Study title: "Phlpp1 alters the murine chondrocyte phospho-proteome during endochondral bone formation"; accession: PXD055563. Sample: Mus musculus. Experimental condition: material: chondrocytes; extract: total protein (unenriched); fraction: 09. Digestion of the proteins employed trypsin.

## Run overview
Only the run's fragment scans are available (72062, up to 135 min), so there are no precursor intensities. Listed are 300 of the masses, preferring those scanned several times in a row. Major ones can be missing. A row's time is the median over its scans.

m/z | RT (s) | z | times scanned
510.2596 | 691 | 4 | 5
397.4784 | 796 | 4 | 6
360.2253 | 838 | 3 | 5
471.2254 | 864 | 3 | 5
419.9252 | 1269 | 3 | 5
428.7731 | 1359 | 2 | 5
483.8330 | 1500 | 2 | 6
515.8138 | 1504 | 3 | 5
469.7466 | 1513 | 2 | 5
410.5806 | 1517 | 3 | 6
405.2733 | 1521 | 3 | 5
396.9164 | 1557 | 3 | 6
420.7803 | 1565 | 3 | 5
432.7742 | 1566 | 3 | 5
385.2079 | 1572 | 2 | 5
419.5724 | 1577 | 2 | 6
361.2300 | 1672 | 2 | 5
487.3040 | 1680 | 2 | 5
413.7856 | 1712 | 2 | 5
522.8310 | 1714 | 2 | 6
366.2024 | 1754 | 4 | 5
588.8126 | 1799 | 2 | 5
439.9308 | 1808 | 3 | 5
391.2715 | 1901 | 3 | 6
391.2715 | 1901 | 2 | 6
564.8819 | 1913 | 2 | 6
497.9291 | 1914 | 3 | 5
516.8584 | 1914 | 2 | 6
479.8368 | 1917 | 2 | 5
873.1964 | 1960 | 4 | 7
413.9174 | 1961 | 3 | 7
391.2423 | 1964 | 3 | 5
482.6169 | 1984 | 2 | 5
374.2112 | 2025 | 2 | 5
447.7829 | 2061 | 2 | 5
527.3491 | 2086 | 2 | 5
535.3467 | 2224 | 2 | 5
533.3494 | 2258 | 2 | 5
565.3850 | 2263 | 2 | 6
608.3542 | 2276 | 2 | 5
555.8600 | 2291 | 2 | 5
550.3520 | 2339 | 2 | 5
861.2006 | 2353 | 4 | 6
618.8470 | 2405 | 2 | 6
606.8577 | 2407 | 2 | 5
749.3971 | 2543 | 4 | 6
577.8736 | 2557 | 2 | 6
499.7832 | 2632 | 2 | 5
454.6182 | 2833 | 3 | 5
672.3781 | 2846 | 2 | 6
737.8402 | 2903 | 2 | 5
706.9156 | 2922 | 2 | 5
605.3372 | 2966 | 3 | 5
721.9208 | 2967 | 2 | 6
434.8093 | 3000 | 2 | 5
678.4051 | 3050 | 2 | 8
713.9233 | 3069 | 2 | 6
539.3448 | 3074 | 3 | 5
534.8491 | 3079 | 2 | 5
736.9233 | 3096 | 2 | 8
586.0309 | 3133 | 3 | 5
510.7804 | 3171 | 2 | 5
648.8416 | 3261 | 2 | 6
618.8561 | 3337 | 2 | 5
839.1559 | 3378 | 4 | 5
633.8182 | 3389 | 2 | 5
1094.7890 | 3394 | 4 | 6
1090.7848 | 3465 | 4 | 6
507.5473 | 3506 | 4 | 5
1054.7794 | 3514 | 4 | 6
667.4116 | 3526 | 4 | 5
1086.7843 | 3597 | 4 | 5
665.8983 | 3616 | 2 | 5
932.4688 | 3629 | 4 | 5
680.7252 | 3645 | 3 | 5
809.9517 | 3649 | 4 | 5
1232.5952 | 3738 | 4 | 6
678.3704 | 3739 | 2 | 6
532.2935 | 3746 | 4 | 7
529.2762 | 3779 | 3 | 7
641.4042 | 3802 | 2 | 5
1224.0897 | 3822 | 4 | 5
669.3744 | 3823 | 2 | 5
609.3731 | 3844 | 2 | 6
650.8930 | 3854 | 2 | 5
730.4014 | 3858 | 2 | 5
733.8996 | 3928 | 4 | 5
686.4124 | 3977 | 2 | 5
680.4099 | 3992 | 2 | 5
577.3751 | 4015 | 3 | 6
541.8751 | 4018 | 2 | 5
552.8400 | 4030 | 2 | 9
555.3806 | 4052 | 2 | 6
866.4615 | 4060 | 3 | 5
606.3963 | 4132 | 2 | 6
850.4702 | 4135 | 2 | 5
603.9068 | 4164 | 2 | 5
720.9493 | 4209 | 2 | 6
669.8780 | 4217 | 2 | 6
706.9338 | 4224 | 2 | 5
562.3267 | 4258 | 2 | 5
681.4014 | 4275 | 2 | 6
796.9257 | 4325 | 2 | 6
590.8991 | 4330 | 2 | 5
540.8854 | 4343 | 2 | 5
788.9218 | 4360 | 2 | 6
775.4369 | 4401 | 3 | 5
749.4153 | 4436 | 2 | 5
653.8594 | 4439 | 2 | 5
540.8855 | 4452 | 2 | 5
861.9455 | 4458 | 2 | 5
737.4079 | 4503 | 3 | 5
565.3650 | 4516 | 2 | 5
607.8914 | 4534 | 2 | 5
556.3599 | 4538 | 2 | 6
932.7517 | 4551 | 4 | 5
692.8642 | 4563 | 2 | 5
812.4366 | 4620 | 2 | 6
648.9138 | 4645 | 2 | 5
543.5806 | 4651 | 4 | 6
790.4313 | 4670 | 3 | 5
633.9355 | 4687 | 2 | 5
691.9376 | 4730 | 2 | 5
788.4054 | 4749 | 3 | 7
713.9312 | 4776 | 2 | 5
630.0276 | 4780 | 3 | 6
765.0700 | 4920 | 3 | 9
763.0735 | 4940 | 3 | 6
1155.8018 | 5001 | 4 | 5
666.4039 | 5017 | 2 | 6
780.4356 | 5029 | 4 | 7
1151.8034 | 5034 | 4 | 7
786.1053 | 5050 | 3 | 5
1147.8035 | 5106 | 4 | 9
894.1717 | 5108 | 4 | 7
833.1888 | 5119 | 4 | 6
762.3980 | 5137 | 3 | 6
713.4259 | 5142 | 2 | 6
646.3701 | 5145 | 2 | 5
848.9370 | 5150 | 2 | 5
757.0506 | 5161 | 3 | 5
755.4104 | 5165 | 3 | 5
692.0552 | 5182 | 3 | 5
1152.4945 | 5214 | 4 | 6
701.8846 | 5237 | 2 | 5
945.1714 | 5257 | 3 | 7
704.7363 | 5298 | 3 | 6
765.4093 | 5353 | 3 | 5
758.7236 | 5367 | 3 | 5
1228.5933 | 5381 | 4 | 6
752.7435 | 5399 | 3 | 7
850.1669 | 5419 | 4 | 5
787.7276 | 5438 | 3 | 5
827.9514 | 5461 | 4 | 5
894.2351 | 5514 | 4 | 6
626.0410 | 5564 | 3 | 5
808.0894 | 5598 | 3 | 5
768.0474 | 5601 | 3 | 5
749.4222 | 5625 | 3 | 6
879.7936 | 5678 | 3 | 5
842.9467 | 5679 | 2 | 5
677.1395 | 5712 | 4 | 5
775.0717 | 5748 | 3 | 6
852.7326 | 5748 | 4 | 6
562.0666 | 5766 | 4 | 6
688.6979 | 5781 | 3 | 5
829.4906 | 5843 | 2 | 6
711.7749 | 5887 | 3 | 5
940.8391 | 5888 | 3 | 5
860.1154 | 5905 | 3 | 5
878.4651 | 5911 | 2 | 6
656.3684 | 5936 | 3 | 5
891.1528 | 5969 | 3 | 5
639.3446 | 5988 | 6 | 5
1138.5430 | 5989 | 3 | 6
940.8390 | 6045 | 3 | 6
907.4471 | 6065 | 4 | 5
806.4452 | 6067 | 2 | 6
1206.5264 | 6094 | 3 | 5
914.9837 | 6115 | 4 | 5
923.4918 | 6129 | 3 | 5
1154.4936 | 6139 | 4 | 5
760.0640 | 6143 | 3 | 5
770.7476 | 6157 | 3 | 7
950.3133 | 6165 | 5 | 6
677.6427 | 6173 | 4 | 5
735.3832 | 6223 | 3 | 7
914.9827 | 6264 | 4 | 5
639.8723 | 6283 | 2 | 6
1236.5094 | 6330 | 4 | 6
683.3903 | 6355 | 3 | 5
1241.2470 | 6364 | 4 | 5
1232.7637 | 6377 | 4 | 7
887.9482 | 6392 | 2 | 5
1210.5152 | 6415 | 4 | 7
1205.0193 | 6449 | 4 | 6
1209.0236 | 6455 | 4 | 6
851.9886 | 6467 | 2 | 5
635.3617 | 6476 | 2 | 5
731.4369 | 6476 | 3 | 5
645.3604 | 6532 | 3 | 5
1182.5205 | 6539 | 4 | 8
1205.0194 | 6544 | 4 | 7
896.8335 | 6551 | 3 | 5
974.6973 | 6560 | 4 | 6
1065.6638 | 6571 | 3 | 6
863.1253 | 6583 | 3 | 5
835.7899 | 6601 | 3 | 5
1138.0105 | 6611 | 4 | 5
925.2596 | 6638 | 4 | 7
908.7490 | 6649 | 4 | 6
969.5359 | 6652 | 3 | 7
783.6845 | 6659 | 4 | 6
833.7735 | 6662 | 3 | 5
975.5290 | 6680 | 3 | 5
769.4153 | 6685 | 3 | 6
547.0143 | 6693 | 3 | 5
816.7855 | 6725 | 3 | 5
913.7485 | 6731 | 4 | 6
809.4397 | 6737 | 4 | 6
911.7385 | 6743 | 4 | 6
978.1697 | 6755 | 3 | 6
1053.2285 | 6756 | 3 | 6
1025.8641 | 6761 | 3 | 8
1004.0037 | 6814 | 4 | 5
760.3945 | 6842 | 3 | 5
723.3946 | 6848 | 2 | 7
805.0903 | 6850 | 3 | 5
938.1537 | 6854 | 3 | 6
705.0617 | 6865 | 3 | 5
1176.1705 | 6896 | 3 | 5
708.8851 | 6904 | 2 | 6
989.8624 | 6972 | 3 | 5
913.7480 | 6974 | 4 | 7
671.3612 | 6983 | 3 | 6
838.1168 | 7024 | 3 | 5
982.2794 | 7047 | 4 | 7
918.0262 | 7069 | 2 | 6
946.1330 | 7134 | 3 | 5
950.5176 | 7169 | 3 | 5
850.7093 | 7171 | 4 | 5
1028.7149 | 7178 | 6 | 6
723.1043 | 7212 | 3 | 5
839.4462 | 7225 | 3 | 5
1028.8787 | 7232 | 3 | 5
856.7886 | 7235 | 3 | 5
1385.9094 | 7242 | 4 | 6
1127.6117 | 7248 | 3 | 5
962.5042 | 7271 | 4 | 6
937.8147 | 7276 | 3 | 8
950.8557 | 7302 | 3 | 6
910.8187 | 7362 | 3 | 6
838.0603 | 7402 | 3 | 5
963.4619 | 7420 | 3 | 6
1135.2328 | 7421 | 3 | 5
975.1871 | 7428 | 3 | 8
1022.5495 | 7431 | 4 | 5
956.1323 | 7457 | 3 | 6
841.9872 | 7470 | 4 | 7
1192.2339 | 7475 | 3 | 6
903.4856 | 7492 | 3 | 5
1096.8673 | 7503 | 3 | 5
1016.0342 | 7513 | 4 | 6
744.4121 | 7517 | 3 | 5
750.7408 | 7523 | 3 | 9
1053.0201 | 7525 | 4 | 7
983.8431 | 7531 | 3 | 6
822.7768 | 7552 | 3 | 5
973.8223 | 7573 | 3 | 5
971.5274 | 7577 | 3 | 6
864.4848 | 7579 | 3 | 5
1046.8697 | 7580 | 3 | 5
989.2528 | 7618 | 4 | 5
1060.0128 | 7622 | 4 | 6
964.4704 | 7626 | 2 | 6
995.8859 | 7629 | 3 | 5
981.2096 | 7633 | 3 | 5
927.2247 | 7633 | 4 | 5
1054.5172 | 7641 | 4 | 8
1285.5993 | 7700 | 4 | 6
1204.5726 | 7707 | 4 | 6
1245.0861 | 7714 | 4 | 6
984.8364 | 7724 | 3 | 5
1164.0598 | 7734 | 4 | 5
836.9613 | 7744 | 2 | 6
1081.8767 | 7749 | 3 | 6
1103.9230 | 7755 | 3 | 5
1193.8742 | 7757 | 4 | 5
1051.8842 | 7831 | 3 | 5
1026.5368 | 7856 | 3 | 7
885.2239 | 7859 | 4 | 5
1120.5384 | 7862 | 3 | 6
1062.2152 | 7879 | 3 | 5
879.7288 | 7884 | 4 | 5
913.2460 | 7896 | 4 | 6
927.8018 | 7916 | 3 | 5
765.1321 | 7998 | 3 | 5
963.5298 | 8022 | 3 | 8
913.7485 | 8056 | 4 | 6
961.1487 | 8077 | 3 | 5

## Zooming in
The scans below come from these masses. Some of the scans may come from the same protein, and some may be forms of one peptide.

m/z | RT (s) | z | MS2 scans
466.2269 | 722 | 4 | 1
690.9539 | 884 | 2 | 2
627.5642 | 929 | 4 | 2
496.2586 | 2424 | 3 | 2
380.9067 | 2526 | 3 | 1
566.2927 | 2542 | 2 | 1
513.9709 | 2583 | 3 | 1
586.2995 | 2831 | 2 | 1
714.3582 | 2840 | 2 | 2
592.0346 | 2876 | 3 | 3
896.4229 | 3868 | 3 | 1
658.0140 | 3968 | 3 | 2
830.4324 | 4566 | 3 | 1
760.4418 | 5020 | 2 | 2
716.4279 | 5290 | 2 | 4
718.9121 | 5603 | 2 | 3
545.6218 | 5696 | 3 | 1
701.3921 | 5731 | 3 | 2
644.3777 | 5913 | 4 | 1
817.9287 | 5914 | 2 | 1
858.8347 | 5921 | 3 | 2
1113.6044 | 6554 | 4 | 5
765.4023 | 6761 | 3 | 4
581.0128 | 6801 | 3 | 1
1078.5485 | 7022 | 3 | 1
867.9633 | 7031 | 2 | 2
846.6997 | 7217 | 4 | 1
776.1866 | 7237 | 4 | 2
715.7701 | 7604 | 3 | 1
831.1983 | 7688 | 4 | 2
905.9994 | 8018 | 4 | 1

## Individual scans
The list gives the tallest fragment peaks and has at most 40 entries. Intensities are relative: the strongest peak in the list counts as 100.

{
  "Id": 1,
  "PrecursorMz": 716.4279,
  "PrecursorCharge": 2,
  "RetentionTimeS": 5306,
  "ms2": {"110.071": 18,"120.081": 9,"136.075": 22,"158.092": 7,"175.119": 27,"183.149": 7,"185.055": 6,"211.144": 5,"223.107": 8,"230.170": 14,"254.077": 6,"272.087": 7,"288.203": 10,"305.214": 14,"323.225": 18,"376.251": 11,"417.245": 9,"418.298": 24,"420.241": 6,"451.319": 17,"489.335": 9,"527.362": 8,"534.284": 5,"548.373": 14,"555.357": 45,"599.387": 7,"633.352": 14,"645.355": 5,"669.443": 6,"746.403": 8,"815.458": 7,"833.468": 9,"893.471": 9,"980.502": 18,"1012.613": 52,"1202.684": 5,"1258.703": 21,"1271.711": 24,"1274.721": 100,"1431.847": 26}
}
Fragment assignments:
ion	m/z
y1	175.119
y5	599.387
y10	1012.613
b1	420.241
b3	534.284
b4	633.352
b6	833.468
y1-NH3	158.092
b6-H2O	815.458
p	1431.847
intact tag	305.214
Possible sequences:
  (tmtpro)-DGGVLSPILTR (0.99)

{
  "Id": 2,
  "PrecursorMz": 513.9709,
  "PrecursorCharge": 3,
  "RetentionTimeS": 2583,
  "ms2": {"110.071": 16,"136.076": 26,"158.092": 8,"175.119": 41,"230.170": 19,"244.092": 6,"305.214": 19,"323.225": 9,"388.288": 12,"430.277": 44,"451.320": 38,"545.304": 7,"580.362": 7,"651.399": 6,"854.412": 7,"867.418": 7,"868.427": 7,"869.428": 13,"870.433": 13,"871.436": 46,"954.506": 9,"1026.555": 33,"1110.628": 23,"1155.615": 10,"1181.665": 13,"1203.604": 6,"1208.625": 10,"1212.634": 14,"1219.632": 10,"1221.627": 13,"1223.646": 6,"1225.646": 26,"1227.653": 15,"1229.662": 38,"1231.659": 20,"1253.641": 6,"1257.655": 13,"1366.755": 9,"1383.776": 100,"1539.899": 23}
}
Fragment assignments:
ion	m/z
y1	175.119
y4	430.277
y5	545.304
b4	1110.628
b5	1181.665
y1-NH3	158.092
p	1539.899
intact tag	305.214
Possible sequences:
  (tmtpro)-EK(tmtpro)EDALAR (0.99)

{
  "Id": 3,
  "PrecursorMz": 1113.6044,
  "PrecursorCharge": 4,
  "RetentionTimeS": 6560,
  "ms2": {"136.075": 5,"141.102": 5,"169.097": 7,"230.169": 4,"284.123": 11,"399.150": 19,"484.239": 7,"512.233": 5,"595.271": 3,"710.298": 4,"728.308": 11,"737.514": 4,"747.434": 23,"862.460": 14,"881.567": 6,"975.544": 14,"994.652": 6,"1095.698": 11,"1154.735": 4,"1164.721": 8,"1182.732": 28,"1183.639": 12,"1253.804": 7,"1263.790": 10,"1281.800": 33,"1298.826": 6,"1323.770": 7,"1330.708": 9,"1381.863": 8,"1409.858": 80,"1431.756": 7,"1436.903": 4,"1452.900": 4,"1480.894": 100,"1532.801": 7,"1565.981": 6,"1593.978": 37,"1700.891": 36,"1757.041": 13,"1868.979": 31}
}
Fragment assignments:
ion	m/z
y7	747.434
y8	862.460
y9	975.544
y11	1183.639
y12	1330.708
y13	1431.756
y14	1532.801
y16	1700.891
y18	1868.979
b1	737.514
b3	881.567
b4	994.652
b5	1095.698
b6	1182.732
b7	1281.800
b8	1409.858
b9	1480.894
b10	1593.978
b11	1757.041
b6-H2O	1164.721
b7-H2O	1263.790
a6	1154.735
a7	1253.804
a8	1381.863
a9	1452.900
a10	1565.981
int(PA-CO)	141.102
int(PA)	169.097
int(PAD)	284.123
int(PADD)	399.150
int(PADDL)	512.233
imm. Y	136.075
Possible sequences:
  (tmtpro)-K(tmtpro)GSITSVQAIYVPADDLTDPAPATTFAHLDATTVLSR (0.99)

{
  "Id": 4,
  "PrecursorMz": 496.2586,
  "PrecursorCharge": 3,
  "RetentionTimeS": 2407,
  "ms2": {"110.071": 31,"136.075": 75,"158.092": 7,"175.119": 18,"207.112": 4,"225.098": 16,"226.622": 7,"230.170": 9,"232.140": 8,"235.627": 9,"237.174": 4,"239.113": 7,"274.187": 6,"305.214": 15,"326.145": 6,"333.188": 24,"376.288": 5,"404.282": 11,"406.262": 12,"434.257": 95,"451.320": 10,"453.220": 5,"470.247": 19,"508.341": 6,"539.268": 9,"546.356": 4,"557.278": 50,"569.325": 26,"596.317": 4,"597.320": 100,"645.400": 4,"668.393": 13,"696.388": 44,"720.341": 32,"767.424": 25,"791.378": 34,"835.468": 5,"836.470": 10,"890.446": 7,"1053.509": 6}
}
Fragment assignments:
ion	m/z
y1	175.119
y2	232.140
y3	333.188
y4	470.247
y4 2+	235.627
y5	557.278
y6	720.341
y7	791.378
y8	890.446
y9	1053.509
b1	434.257
b2	597.320
b3	696.388
b4	767.424
y1-NH3	158.092
y4-NH3	453.220
y4-H2O 2+	226.622
y5-H2O	539.268
a1	406.262
a2	569.325
a3	668.393
int(SH)	225.098
int(HT)	239.113
int(SHT)	326.145
imm. H	110.071
imm. Y	136.075
intact tag	305.214
Possible sequences:
  (tmtpro)-EYVAYSHTGR (0.99)

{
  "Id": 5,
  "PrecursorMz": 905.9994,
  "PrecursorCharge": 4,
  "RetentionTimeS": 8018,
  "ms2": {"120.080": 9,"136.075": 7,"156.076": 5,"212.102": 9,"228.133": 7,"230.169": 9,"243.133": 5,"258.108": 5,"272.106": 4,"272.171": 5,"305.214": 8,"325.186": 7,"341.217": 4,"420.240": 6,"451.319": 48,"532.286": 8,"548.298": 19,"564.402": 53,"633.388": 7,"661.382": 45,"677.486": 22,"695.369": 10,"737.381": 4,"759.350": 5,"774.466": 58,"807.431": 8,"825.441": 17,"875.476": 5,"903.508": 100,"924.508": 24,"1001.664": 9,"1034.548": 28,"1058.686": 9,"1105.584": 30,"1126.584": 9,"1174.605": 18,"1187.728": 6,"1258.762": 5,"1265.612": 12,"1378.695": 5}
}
Fragment assignments:
ion	m/z
y1	451.319
y2	564.402
y3	677.486
y6	1001.664
y7	1058.686
y8	1187.728
y9	1258.762
b1	420.240
b2	548.298
b3	661.382
b4	774.466
b5	903.508
b6	1034.548
b7	1105.584
b8	1265.612
b9	1378.695
a3	633.388
int(PN)	212.102
int(LN)	228.133
int(IE)	243.133
int(AEG)	258.108
int(PNL)	325.186
int(LNI)	341.217
intact tag	305.214
Possible sequences:
  (tmtpro)-DQIIEMAC(cam)LITDSDLNILAEGPNLIIK(tmtpro) (0.99)

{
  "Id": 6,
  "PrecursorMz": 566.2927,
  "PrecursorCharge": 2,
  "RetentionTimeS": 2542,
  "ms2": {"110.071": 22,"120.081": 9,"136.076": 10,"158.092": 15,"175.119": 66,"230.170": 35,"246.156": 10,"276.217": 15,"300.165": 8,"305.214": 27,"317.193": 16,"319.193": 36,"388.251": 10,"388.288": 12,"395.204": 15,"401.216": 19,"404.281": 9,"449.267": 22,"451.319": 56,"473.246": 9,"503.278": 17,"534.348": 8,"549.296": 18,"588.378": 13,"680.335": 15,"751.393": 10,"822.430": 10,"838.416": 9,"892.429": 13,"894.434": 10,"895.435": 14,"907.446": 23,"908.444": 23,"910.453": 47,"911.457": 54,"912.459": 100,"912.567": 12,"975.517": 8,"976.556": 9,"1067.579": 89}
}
Fragment assignments:
ion	m/z
y1	175.119
y2	246.156
y3	317.193
y6	680.335
y1-NH3	158.092
y3-NH3	300.165
y4-NH3	401.216
b2-CH4SO	503.278
b4-CH4SO	751.393
b5-CH4SO	822.430
imm. F	120.081
intact tag	305.214
Possible sequences:
  (tmtpro)-M(ox)DFTAAR (0.98)

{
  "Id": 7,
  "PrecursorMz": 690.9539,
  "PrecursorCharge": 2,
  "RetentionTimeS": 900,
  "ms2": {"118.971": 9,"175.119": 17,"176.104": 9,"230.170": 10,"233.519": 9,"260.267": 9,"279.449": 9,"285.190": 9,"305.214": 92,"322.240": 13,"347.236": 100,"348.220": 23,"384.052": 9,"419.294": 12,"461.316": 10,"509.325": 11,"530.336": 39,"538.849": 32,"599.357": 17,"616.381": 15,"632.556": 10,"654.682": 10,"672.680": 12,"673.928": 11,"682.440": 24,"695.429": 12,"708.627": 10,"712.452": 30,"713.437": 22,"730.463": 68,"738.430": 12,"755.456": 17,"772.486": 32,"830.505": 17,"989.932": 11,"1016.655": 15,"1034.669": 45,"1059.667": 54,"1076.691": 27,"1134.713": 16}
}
Fragment assignments: no assignments
Possible sequences: not identified

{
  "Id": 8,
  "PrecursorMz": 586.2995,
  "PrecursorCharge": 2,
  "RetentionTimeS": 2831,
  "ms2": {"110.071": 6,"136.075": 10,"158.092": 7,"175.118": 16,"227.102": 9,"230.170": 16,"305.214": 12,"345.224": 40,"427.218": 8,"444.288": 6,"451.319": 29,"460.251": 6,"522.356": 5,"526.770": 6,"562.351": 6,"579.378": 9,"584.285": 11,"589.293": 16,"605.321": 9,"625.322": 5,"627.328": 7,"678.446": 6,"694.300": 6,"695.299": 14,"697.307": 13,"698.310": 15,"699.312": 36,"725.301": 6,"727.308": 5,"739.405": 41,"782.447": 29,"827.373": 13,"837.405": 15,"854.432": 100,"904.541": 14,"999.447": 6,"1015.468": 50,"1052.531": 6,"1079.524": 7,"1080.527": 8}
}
Fragment assignments:
ion	m/z
y1	175.118
y3	345.224
y4	460.251
y5	589.293
b4	827.373
y1-NH3	158.092
imm. Y	136.075
intact tag	305.214
Possible sequences:
  (tmtpro)-YDEDLGR (0.98)
Probable co-eluting peptide: (tmtpro)-RYDDPEVQK(tmtpro)/3 at m/z 586.66, with y1 451.319, y2 579.378, y3 678.446, b3 739.405, b4 854.432, y5 904.541, b6 1080.527

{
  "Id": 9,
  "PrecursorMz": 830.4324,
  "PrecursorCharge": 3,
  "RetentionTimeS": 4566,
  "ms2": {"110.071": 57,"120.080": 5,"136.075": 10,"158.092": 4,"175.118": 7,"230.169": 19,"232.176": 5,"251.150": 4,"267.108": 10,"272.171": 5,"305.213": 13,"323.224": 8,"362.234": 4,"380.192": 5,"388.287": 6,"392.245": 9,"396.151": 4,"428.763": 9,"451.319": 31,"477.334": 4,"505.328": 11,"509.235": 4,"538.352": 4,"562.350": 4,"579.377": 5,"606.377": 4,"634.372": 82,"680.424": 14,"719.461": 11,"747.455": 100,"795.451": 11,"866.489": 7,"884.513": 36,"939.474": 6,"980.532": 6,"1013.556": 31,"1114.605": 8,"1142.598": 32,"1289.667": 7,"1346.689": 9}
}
Fragment assignments:
ion	m/z
y1	451.319
y2	579.377
y3	680.424
y4	795.451
y5	866.489
y6	980.532
b1	392.245
b2	505.328
b3	634.372
b4	747.455
b5	884.513
b6	1013.556
b7	1142.598
b8	1289.667
b9	1346.689
y2-NH3	562.350
a2	477.334
a3	606.377
a4	719.461
a7	1114.605
int(LH)	251.150
int(HE)	267.108
int(ELH)	380.192
int(HEE)	396.151
int(ELHE)	509.235
imm. H	110.071
imm. F	120.080
imm. Y	136.075
intact tag	305.213
Possible sequences:
  (tmtpro)-SLELHEEFGYNADTQK(tmtpro) (0.99)

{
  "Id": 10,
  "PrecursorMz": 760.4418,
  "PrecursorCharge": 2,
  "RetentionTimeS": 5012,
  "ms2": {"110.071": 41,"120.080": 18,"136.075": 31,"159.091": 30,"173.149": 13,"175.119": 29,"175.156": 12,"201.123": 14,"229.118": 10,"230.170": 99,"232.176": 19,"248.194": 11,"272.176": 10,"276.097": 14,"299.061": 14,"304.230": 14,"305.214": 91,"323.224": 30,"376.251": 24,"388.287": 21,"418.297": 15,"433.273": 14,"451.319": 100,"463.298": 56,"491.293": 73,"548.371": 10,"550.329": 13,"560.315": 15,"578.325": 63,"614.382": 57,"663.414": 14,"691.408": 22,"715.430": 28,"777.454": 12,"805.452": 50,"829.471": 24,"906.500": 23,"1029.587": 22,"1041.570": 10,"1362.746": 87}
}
Fragment assignments:
ion	m/z
y1	451.319
y2	614.382
y3	715.430
y4	829.471
y6	1029.587
b1	491.293
b2	578.325
b3	691.408
b4	805.452
b5	906.500
b2-H2O	560.315
a1	463.298
a2	550.329
a3	663.414
a4	777.454
int(SL)	201.123
imm. Y	136.075
imm. W	159.091
intact tag	305.214
Possible sequences:
  (tmtpro)-WSLNTYK(tmtpro) (0.99)

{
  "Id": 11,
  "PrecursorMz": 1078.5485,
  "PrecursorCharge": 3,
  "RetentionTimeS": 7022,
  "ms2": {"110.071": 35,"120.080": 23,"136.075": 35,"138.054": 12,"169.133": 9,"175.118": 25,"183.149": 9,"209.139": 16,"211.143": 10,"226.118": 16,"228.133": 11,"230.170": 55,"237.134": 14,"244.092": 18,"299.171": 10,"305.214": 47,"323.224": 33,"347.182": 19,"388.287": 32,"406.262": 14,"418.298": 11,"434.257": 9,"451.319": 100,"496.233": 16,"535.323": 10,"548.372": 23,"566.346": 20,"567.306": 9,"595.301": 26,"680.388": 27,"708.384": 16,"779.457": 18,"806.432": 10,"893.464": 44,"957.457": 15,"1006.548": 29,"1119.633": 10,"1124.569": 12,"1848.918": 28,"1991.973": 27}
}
Fragment assignments:
ion	m/z
y1	451.319
y2	566.346
y3	680.388
y4	779.457
y7	1124.569
b2	237.134
b4	496.233
b5	595.301
b6	708.384
b8	893.464
b9	1006.548
b10	1119.633
b3-H2O	347.182
a2	209.139
a5	567.306
int(VQ)	228.133
int(EN)	244.092
int(LGQ)	299.171
imm. H	110.071
imm. Y	136.075
intact tag	305.214
Possible sequences:
  HVQMVLGQLIDENYLDQLSEEVNDK(tmtpro) (0.99)

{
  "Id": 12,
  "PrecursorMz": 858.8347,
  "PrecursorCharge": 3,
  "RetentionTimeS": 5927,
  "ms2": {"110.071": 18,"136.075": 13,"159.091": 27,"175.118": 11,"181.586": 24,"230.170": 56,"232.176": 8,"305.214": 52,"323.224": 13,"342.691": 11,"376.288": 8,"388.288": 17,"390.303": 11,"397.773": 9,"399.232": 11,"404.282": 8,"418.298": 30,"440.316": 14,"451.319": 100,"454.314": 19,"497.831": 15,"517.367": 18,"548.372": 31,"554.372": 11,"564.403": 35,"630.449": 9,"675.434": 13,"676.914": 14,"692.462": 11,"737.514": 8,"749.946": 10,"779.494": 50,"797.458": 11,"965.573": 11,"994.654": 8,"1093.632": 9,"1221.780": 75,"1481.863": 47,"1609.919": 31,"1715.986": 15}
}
Fragment assignments:
ion	m/z
y1	451.319
y2	564.403
y3	692.462
y4	779.494
y5	965.573
y6	1093.632
b1	737.514
b2 2+	397.773
b3 2+	454.314
b4	994.654
b4 2+	497.831
b5 2+	554.372
b6	1221.780
b7 2+	676.914
b8	1481.863
b9	1609.919
y3-NH3	675.434
imm. W	159.091
intact tag	305.214
Possible sequences:
  (tmtpro)-K(tmtpro)GISLNMEQWSQLK(tmtpro) (0.99)

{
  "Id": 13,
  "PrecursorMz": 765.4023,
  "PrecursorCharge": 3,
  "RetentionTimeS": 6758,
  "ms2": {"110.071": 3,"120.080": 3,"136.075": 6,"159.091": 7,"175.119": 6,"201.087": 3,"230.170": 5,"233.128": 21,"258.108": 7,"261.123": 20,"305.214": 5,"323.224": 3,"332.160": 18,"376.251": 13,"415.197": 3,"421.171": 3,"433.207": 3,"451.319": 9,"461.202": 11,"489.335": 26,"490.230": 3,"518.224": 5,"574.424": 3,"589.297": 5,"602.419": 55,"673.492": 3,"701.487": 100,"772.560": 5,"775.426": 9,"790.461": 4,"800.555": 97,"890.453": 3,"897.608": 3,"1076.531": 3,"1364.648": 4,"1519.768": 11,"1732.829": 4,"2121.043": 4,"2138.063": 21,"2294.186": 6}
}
Fragment assignments:
ion	m/z
y1	175.119
y6	775.426
y7	890.453
y8	1076.531
y14	1732.829
b10	1519.768
p	2294.186
imm. W	159.091
intact tag	305.214
Possible sequences:
  (tmtpro)-TRPTESELWDMWAVIR (0.90)

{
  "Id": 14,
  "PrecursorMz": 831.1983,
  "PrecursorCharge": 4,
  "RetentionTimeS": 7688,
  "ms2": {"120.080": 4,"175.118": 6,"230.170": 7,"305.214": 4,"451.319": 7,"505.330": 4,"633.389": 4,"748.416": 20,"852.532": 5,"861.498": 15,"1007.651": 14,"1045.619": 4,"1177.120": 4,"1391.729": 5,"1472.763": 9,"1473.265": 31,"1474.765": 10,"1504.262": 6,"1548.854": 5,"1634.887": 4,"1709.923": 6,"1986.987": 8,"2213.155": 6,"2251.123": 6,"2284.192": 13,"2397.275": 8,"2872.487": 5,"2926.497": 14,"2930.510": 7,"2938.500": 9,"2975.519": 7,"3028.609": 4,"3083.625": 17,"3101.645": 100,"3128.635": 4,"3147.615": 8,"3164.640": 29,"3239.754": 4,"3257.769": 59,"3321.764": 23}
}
Fragment assignments:
ion	m/z
y1	175.118
y6	1007.651
y12	1709.923
y23	2930.510
b2	505.330
b3	633.389
b4	748.416
b5	861.498
b7	1045.619
y15-CH4SO	1986.987
y17-CH4SO	2213.155
y18-CH4SO	2284.192
y19-CH4SO	2397.275
b12-CH4SO	1548.854
b18-CH4SO	2251.123
b21-NH3 2+	1472.763
p	3321.764
intact tag	305.214
b21-NH3 2+ isotope	1473.265
Possible sequences:
  (tmtpro)-SLQDIIAILGM(ox)DELSEEDK(tmtpro)LTVSR, carrying a sodium ion in place of a proton (+21.982 Da) at an undetermined site (0.40)

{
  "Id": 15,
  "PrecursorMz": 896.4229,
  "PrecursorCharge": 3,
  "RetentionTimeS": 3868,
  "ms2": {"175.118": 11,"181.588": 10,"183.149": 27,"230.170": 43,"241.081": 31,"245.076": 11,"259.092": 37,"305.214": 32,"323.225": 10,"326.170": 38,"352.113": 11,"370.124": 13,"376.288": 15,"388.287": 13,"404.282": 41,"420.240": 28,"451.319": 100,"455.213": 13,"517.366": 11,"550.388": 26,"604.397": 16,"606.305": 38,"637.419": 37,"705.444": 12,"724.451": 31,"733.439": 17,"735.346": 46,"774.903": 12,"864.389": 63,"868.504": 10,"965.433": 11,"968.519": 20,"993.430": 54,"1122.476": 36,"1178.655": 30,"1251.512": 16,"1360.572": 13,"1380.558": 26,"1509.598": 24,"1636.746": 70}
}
Fragment assignments:
ion	m/z
y1	451.319
y2	550.388
y3	637.419
y4	724.451
y6	968.519
y8	1178.655
b1	420.240
b3	606.305
b4	735.346
b5	864.389
b6	993.430
b7	1122.476
b8	1251.512
b9	1380.558
b10	1509.598
a6	965.433
int(EE-H2O)	241.081
int(DE)	245.076
int(EE)	259.092
int(PLD)	326.170
int(EPLD)	455.213
intact tag	305.214
Possible sequences:
  (tmtpro)-DGEEEEEEEEPLDESSVK(tmtpro) (0.99)

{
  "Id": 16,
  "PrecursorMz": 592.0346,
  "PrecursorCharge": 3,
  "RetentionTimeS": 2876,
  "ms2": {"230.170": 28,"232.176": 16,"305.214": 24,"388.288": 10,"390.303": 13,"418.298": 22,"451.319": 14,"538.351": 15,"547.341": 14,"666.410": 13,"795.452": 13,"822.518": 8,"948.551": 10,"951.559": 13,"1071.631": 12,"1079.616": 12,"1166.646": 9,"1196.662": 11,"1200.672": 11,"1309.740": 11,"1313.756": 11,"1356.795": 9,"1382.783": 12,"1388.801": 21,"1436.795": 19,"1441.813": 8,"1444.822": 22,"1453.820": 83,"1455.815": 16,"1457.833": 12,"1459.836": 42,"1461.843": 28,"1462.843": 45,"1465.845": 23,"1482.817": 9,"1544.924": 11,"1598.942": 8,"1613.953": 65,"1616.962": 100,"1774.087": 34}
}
Fragment assignments:
ion	m/z
y1	451.319
y2	538.351
y3	666.410
y4	795.452
y6	1356.795
b1	418.298
b2	547.341
a1	390.303
p	1774.087
intact tag	305.214
Possible sequences:
  (tmtpro)-IEK(tmtpro)EQSK(tmtpro) (0.90)

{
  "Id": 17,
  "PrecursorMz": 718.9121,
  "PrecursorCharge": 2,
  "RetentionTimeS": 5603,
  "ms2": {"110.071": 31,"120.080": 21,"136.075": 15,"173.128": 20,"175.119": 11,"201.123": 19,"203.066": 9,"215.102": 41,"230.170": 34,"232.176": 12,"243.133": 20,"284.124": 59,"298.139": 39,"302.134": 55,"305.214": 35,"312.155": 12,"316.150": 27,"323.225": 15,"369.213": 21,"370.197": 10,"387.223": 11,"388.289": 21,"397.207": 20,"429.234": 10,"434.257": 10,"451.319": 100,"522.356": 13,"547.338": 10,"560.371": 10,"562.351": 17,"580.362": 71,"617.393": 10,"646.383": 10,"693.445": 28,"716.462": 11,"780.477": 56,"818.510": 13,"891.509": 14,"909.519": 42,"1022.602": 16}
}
Fragment assignments:
ion	m/z
y1	451.319
y2	580.362
y3	693.445
y4	780.477
y5	909.519
y6	1022.602
b2	215.102
b3	302.134
y2-H2O	562.351
y5-H2O	891.509
b3-H2O	284.124
b4-H2O	397.207
int(SL-CO)	173.128
int(SL)	201.123
int(DS)	203.066
int(LE)	243.133
int(DSL-H2O)	298.139
int(DSL)	316.150
int(DSLL)	429.234
intact tag	305.214
Possible sequences:
  VDSLLESLEK(tmtpro) (0.99)

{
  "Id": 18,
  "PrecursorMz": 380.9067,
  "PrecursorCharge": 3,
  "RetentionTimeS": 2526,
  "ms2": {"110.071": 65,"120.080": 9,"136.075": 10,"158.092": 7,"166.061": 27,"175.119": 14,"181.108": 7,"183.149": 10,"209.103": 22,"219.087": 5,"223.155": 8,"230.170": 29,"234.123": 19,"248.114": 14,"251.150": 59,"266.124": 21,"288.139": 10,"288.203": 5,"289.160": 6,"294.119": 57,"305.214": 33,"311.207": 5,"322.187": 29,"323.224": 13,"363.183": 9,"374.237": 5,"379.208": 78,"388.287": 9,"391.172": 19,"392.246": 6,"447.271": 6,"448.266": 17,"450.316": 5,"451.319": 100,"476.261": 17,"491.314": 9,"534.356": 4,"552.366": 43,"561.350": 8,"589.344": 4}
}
Fragment assignments:
ion	m/z
y1	451.319
y2	552.366
b2	251.150
b3	322.187
b4	379.208
b5	476.261
b6	589.344
y2-H2O	534.356
a2	223.155
a5	448.266
a6	561.350
int(HA-CO)	181.108
int(HA)	209.103
int(HAG)	266.124
imm. H	110.071
intact tag	305.214
Possible sequences:
  IHAGPITK(tmtpro) (0.99)

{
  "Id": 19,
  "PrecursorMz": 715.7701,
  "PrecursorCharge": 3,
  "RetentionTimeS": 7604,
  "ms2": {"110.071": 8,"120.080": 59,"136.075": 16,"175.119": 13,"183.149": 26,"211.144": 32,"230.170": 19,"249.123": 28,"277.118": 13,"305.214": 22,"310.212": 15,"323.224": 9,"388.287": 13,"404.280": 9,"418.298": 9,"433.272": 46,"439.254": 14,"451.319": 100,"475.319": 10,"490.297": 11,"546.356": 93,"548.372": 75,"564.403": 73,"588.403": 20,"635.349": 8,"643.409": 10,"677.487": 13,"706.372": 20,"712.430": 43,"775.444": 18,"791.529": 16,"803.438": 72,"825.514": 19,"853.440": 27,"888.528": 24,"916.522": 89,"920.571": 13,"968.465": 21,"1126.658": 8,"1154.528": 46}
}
Fragment assignments:
ion	m/z
y1	451.319
y2	564.403
y3	677.487
y4	791.529
y5	920.571
b1	433.272
b2	546.356
b3	643.409
b4	803.438
b5	916.522
b7	1126.658
a4	775.444
a5	888.528
int(LP-CO)	183.149
int(LP)	211.144
int(PLV)	310.212
int(PLVE)	439.254
intact tag	305.214
Possible sequences:
  (tmtpro)-QLPC(cam)IPLVENLLK(tmtpro) (0.99)

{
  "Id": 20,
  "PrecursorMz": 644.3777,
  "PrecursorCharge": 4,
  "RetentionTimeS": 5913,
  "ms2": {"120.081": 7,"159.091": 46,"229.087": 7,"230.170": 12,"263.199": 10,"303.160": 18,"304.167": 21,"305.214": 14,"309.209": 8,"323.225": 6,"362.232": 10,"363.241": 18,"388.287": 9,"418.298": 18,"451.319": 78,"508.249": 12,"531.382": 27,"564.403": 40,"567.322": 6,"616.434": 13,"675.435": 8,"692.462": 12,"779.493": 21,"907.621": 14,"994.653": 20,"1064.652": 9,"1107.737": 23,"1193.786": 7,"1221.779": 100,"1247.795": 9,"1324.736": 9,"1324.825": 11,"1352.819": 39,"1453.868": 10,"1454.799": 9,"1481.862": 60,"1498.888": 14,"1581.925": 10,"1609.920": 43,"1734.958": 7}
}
Same neutral mass as scan 12, at another charge and at about the same time. The peaks in common include that scan's b4, b6, b8, b9, y1, y2, y3 and y4.
Fragment assignments:
ion	m/z
y1	451.319
y2	564.403
y3	692.462
y4	779.493
b3	907.621
b4	994.653
b5	1107.737
b6	1221.779
b7	1352.819
b8	1481.862
b9	1609.920
y3-NH3	675.435
a6	1193.786
a7	1324.825
a8	1453.868
a9	1581.925
imm. W	159.091
intact tag	305.214
Possible sequences:
  (tmtpro)-K(tmtpro)GISLNMEQWSQLK(tmtpro) (0.99)

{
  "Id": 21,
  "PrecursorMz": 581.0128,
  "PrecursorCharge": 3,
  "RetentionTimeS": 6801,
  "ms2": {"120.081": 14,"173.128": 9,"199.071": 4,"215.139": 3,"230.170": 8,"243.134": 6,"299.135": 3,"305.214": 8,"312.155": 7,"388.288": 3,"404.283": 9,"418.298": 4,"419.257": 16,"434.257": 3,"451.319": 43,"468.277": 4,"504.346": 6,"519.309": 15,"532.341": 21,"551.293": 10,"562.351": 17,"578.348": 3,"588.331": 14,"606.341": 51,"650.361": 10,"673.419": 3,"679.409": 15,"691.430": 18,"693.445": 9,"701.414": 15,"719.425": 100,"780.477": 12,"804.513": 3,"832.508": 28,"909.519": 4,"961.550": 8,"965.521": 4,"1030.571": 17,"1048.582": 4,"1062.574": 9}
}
Against scan 17, the neutral mass is about 304.21 Da heavier. Shared peaks include scan 17's y1, y3, y4 and y5. Shifted by that mass: that scan's b2 to 519.309, b3 to 606.341.
Fragment assignments:
ion	m/z
y1	451.319
y3	693.445
y4	780.477
y5	909.519
b1	404.283
b2	519.309
b3	606.341
b4	719.425
b5	832.508
b6	961.550
b7	1048.582
y2-H2O	562.351
b3-H2O	588.331
b4-H2O	701.414
b7-H2O	1030.571
a3	578.348
a4	691.430
a5	804.513
int(LE-CO)	215.139
int(LE)	243.134
intact tag	305.214
Possible sequences:
  (tmtpro)-VDSLLESLEK(tmtpro) (0.99)

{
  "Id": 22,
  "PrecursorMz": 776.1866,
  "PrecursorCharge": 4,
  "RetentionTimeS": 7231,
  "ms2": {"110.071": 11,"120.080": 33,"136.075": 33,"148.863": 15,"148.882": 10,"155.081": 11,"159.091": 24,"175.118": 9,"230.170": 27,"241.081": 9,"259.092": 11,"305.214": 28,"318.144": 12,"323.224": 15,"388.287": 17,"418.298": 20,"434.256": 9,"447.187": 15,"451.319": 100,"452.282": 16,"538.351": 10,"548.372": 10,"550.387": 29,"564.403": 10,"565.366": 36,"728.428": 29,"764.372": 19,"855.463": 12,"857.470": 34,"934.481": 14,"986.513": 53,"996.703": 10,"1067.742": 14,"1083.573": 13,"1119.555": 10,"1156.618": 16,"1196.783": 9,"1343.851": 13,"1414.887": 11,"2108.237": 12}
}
Fragment assignments:
ion	m/z
y1	451.319
y3	996.703
y4	1067.742
y5	1196.783
y6	1343.851
y7	1414.887
b1	452.282
b2	565.366
b3	728.428
b4	857.470
b5	986.513
b7	1156.618
int(EE-H2O)	241.081
int(EE)	259.092
imm. F	120.080
imm. Y	136.075
intact tag	305.214
Possible sequences:
  (tmtpro)-FLYEELGLDSTDAFEALK(tmtpro)K(tmtpro) (0.98)

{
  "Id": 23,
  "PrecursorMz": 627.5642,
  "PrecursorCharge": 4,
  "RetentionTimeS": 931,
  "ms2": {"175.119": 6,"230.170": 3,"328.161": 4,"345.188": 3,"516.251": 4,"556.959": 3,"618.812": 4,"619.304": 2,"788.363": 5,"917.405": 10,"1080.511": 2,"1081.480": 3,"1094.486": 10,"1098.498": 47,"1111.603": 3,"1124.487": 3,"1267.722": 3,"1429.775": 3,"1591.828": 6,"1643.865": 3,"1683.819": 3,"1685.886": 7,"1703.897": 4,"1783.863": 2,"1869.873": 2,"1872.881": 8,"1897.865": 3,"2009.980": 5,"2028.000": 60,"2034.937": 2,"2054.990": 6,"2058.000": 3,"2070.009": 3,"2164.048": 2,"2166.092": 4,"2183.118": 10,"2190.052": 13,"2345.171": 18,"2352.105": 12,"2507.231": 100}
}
Fragment assignments: no assignments
Possible sequences: none found

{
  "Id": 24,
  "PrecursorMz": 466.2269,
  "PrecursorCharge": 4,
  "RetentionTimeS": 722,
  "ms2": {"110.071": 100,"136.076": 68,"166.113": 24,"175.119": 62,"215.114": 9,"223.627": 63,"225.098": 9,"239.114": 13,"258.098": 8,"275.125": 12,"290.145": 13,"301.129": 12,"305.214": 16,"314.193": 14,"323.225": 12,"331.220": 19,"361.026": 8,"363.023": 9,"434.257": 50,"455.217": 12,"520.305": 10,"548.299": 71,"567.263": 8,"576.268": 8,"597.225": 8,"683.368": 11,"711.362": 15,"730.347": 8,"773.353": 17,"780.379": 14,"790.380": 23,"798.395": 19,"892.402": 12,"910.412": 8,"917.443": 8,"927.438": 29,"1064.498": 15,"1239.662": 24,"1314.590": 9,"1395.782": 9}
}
Fragment assignments:
ion	m/z
y1	175.119
y2	331.220
y2 2+	166.113
y3 2+	223.627
y6	790.380
y7	927.438
y8	1064.498
y9 2+	576.268
y10	1314.590
b1	434.257
b2	548.299
b3	711.362
b4	798.395
y2-NH3	314.193
y3-NH3 2+	215.114
y6-NH3	773.353
y7-NH3	910.412
y7-H2O 2+	455.217
y9-H2O 2+	567.263
b4-H2O	780.379
b5-H2O	917.443
a2	520.305
a3	683.368
int(SH)	225.098
int(HT)	239.114
int(HH)	275.125
imm. H	110.071
imm. Y	136.076
intact tag	305.214
Possible sequences:
  (tmtpro)-ENYSHHTQDDRR (0.99)

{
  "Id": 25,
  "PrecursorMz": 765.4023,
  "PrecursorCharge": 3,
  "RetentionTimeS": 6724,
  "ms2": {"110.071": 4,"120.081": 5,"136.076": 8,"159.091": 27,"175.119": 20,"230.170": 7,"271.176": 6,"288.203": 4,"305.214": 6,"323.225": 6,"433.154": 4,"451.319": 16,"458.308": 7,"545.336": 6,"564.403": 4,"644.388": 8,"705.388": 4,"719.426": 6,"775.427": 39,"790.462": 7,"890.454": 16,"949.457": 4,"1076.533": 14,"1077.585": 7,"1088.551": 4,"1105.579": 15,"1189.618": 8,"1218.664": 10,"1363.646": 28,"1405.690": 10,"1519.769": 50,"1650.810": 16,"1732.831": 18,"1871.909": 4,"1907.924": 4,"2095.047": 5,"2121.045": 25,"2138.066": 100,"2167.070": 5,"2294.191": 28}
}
The same precursor as scan 13. Recurring here: that scan's b10, y1, y6, y7, y8 and y14.
Fragment assignments:
ion	m/z
y1	175.119
y2	288.203
y4	458.308
y5	644.388
y6	775.427
y7	890.454
y8	1076.533
y9	1189.618
y11	1405.690
y14	1732.831
b7	1105.579
b8	1218.664
b10	1519.769
b11	1650.810
b13	1907.924
y2-NH3	271.176
y15-NH3	1871.909
b2-NH3	545.336
b7-NH3	1088.551
a7	1077.585
p	2294.191
int(WDM)	433.154
imm. W	159.091
intact tag	305.214
Possible sequences:
  (tmtpro)-TRPTESELWDMWAVIR (0.99)

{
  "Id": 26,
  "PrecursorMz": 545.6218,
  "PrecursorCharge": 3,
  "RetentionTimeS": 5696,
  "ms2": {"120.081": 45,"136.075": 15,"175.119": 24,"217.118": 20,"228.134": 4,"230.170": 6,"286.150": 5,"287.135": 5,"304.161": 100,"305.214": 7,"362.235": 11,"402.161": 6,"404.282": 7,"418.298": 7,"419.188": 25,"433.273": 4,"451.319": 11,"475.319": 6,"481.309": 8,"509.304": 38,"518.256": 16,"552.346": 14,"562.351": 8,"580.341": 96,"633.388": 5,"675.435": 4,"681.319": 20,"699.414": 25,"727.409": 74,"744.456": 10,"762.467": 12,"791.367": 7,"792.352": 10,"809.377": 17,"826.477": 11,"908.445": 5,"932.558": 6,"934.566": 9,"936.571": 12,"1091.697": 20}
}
Fragment assignments:
ion	m/z
y1	175.119
y2	304.161
y3	419.188
y4	518.256
y5	681.319
y6	809.377
y7	908.445
b1	362.235
b2	509.304
b3	580.341
b4	727.409
b5	826.477
y2-H2O	286.150
y2-NH3	287.135
y3-NH3	402.161
y6-H2O	791.367
y6-NH3	792.352
a2	481.309
a3	552.346
a4	699.414
int(VQ)	228.134
imm. F	120.081
imm. Y	136.075
intact tag	305.214
Possible sequences:
  (tmtpro)-GFAFVQYVN(deam)ER (0.99)

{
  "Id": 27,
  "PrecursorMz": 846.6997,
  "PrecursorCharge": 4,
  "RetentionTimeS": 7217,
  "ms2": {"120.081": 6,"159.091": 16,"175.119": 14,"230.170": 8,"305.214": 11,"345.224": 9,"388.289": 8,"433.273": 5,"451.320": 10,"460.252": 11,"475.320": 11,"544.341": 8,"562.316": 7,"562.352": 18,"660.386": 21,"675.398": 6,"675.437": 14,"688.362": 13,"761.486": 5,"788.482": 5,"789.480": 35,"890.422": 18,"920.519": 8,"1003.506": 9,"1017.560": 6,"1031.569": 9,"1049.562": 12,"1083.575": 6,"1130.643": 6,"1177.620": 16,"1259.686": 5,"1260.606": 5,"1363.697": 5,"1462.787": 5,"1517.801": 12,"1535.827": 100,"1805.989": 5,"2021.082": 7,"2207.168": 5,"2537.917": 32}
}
Fragment assignments:
ion	m/z
y1	175.119
y3	345.224
y4	460.252
y6	688.362
y8	890.422
y9	1003.506
y11	1260.606
y13	1805.989
y15	2021.082
y16	2207.168
b2	475.320
b3	562.352
b4	675.437
b5	789.480
b6	920.519
b7	1049.562
b8	1177.620
b9	1363.697
b3-H2O	544.341
a5	761.486
imm. W	159.091
intact tag	305.214
Possible sequences:
  (tmtpro)-GISLNMEQWSQLK(tmtpro)EQISDIDDAVR (0.99)
Probable co-eluting peptide: (tmtpro)-QEIIQDLAAMVR/2 at m/z 845.98, with b2 562.316, y6 660.386, b3 675.398, b4 788.482, b6 1031.569

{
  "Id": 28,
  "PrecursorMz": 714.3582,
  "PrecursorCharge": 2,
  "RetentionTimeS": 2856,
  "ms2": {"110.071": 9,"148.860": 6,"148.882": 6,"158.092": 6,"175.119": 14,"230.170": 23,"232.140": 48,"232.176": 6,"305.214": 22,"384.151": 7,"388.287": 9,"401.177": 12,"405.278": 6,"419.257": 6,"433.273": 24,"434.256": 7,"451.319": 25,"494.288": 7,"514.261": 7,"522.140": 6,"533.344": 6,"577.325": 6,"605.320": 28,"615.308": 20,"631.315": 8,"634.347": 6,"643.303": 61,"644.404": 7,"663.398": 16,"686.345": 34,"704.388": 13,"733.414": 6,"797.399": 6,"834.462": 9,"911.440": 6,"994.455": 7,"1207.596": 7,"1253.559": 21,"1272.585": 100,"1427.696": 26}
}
Fragment assignments:
ion	m/z
y1	175.119
y2	232.140
y6	631.315
y9	994.455
b1	434.256
b4	797.399
b5	911.440
y1-NH3	158.092
p	1427.696
intact tag	305.214
Possible sequences:
  (tmtpro)-EYAENIGDGR (0.99)

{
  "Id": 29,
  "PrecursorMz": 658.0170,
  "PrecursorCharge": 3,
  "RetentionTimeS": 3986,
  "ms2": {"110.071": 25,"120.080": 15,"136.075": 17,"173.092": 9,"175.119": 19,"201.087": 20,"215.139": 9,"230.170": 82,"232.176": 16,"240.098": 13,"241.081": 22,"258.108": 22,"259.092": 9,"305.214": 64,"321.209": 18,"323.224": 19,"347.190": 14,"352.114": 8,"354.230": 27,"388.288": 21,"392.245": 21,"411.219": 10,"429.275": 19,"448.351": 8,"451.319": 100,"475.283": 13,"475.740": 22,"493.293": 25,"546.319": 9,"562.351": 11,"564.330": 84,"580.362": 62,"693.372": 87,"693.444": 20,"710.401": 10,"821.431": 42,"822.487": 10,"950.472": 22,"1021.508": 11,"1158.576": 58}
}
Fragment assignments:
ion	m/z
y1	451.319
y2	580.362
y3	693.444
y4	822.487
b1	392.245
b2	493.293
b3	564.330
b4	693.372
b5	821.431
b6	950.472
b7	1021.508
y2-H2O	562.351
b2-H2O	475.283
b3-H2O	546.319
int(TA)	173.092
int(AE)	201.087
int(EQ-H2O)	240.098
int(EE-H2O)	241.081
int(EQ)	258.108
int(EE)	259.092
intact tag	305.214
Possible sequences:
  (tmtpro)-STAEQEAEELEK(tmtpro) (0.99)

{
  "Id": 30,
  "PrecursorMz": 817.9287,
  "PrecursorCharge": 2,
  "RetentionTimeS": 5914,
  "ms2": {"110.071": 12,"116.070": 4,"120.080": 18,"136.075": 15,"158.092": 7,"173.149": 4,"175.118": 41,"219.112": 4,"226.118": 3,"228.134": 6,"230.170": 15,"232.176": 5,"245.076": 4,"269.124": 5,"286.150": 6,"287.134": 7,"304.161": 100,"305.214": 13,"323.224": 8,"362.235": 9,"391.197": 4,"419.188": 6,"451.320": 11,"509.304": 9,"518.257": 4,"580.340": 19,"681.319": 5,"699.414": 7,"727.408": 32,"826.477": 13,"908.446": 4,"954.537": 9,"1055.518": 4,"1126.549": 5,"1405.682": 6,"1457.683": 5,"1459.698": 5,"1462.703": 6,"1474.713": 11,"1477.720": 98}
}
The same neutral mass as scan 26, at another charge, but 4 min later. Recurring here: scan 26's b4, b5, y1, y2, y3, y4, y5 and y7.
Fragment assignments:
ion	m/z
y1	175.118
y2	304.161
y3	419.188
y4	518.257
y5	681.319
y7	908.446
y8	1055.518
y9	1126.549
b1	362.235
b2	509.304
b3	580.340
b4	727.408
b5	826.477
b6	954.537
y1-NH3	158.092
y2-H2O	286.150
y2-NH3	287.134
a4	699.414
int(FA)	219.112
int(VQ)	228.134
int(N(deam)E)	245.076
int(VQY)	391.197
imm. F	120.080
imm. Y	136.075
intact tag	305.214
Possible sequences:
  (tmtpro)-GFAFVQYVN(deam)ER (0.99)

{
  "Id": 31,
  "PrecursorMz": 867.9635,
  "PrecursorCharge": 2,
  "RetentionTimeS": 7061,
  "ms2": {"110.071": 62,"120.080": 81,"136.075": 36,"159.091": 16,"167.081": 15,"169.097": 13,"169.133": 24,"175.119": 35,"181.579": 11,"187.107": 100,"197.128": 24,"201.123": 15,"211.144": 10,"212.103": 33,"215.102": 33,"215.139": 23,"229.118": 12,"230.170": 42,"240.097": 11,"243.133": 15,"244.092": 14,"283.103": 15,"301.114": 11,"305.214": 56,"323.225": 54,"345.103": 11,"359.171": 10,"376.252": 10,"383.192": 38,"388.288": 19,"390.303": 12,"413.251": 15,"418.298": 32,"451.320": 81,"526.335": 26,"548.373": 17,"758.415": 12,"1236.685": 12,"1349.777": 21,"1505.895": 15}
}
Fragment assignments: no assignments
Possible sequences: unknown

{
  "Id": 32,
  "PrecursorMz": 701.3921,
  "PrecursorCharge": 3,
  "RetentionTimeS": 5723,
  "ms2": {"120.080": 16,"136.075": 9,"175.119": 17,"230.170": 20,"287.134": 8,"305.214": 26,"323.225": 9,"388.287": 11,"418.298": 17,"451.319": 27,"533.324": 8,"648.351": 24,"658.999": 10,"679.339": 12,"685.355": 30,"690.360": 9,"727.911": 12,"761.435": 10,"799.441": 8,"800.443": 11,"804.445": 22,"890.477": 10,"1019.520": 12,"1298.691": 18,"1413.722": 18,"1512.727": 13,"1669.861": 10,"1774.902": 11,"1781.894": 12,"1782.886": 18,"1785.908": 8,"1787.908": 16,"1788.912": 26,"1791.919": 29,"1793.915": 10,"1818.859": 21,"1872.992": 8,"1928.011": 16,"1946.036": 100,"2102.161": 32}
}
Fragment assignments:
ion	m/z
y1	451.319
y9 2+	727.911
b1	418.298
b2	533.324
b3	648.351
b4	761.435
b5	890.477
b6	1019.520
p	2102.161
imm. F	120.080
intact tag	305.214
Possible sequences:
  (tmtpro)-LDDIEEFESIRK(tmtpro) (0.99)

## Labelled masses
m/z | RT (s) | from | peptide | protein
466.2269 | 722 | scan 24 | (tmtpro)-ENYSHHTQDDRR | Taf15
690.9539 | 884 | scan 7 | unknown | -
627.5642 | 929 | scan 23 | unknown | -
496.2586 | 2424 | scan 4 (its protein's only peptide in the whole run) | (tmtpro)-EYVAYSHTGR | Ergic1 (rests on one peptide)
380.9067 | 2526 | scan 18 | IHAGPITK(tmtpro) | Psmc6
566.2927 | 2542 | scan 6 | (tmtpro)-M(ox)DFTAAR | Dnajc3
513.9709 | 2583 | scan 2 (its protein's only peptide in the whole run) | (tmtpro)-EK(tmtpro)EDALAR | Dnajc1 (rests on one peptide)
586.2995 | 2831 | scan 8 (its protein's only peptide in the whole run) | (tmtpro)-YDEDLGR | Spats2 (rests on one peptide)
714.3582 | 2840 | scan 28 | (tmtpro)-EYAENIGDGR | Ctnnbl1
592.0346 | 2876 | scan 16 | (tmtpro)-IEK(tmtpro)EQSK(tmtpro) | Hnrnpc
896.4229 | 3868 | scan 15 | (tmtpro)-DGEEEEEEEEPLDESSVK(tmtpro) | Ctnnbl1
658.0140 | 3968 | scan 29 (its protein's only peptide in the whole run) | (tmtpro)-STAEQEAEELEK(tmtpro) | Tpx2 (rests on one peptide)
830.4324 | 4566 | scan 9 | (tmtpro)-SLELHEEFGYNADTQK(tmtpro) | Arfip1
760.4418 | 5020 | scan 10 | (tmtpro)-WSLNTYK(tmtpro) | Arfip1
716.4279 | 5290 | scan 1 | (tmtpro)-DGGVLSPILTR | Mest
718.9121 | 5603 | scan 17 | VDSLLESLEK(tmtpro) | Hnrnpc
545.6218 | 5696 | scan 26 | (tmtpro)-GFAFVQYVN(deam)ER | Hnrnpc
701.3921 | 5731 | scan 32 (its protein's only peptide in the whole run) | (tmtpro)-LDDIEEFESIRK(tmtpro) | Cdc26 (rests on one peptide)
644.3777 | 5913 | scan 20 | (tmtpro)-K(tmtpro)GISLNMEQWSQLK(tmtpro) | Sub1
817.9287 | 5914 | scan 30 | (tmtpro)-GFAFVQYVN(deam)ER | Hnrnpc
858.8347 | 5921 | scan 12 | (tmtpro)-K(tmtpro)GISLNMEQWSQLK(tmtpro) | Sub1
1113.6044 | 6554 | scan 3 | (tmtpro)-K(tmtpro)GSITSVQAIYVPADDLTDPAPATTFAHLDATTVLSR | Atp5f1b
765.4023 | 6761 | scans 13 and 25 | (tmtpro)-TRPTESELWDMWAVIR | Mest
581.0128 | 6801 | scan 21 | (tmtpro)-VDSLLESLEK(tmtpro) | Hnrnpc
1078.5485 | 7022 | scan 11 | HVQMVLGQLIDENYLDQLSEEVNDK(tmtpro) | Ufl1
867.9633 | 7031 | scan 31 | unknown | -
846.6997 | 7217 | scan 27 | (tmtpro)-GISLNMEQWSQLK(tmtpro)EQISDIDDAVR | Sub1
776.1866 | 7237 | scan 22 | (tmtpro)-FLYEELGLDSTDAFEALK(tmtpro)K(tmtpro) | Prepl
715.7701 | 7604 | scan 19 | (tmtpro)-QLPC(cam)IPLVENLLK(tmtpro) | Camsap2
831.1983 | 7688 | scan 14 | (tmtpro)-SLQDIIAILGM(ox)DELSEEDK(tmtpro)LTVSR with a sodium ion in place of a proton (+21.982 Da) (unlocalised) (only a guess) | Atp5f1b, if the peptide is right
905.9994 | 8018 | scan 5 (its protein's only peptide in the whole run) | (tmtpro)-DQIIEMAC(cam)LITDSDLNILAEGPNLIIK(tmtpro) | Rexo2 (rests on one peptide)

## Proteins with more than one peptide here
- Scans 1, 13 and 25: 2 peptides of Mesoderm-specific transcript protein (Mest, Q07646). These scans cover residues 196-206 and 225-240 of its 335 residues.
- Scans 9 and 10: 2 peptides of Arfaptin-1 (Arfip1, G5E8V9). These scans cover residues 131-137 and 207-222 of its 373 residues.
- Scans 12, 20 and 27: 2 peptides of Activated RNA polymerase II transcriptional coactivator p15 (Sub1, P11031). These scans cover residues 101-125 of its 127 residues.
- Scans 15 and 28: 2 peptides of Beta-catenin-like protein 1 (Ctnnbl1, Q9CWL8). These scans cover residues 66-83 and 535-544 of its 563 residues.
- Scans 16, 17, 21, 26 and 30: 3 peptides of Heterogeneous nuclear ribonucleoproteins C1/C2 (Hnrnpc, Q9Z204). These scans cover residues 51-61 and 208-224 of its 313 residues.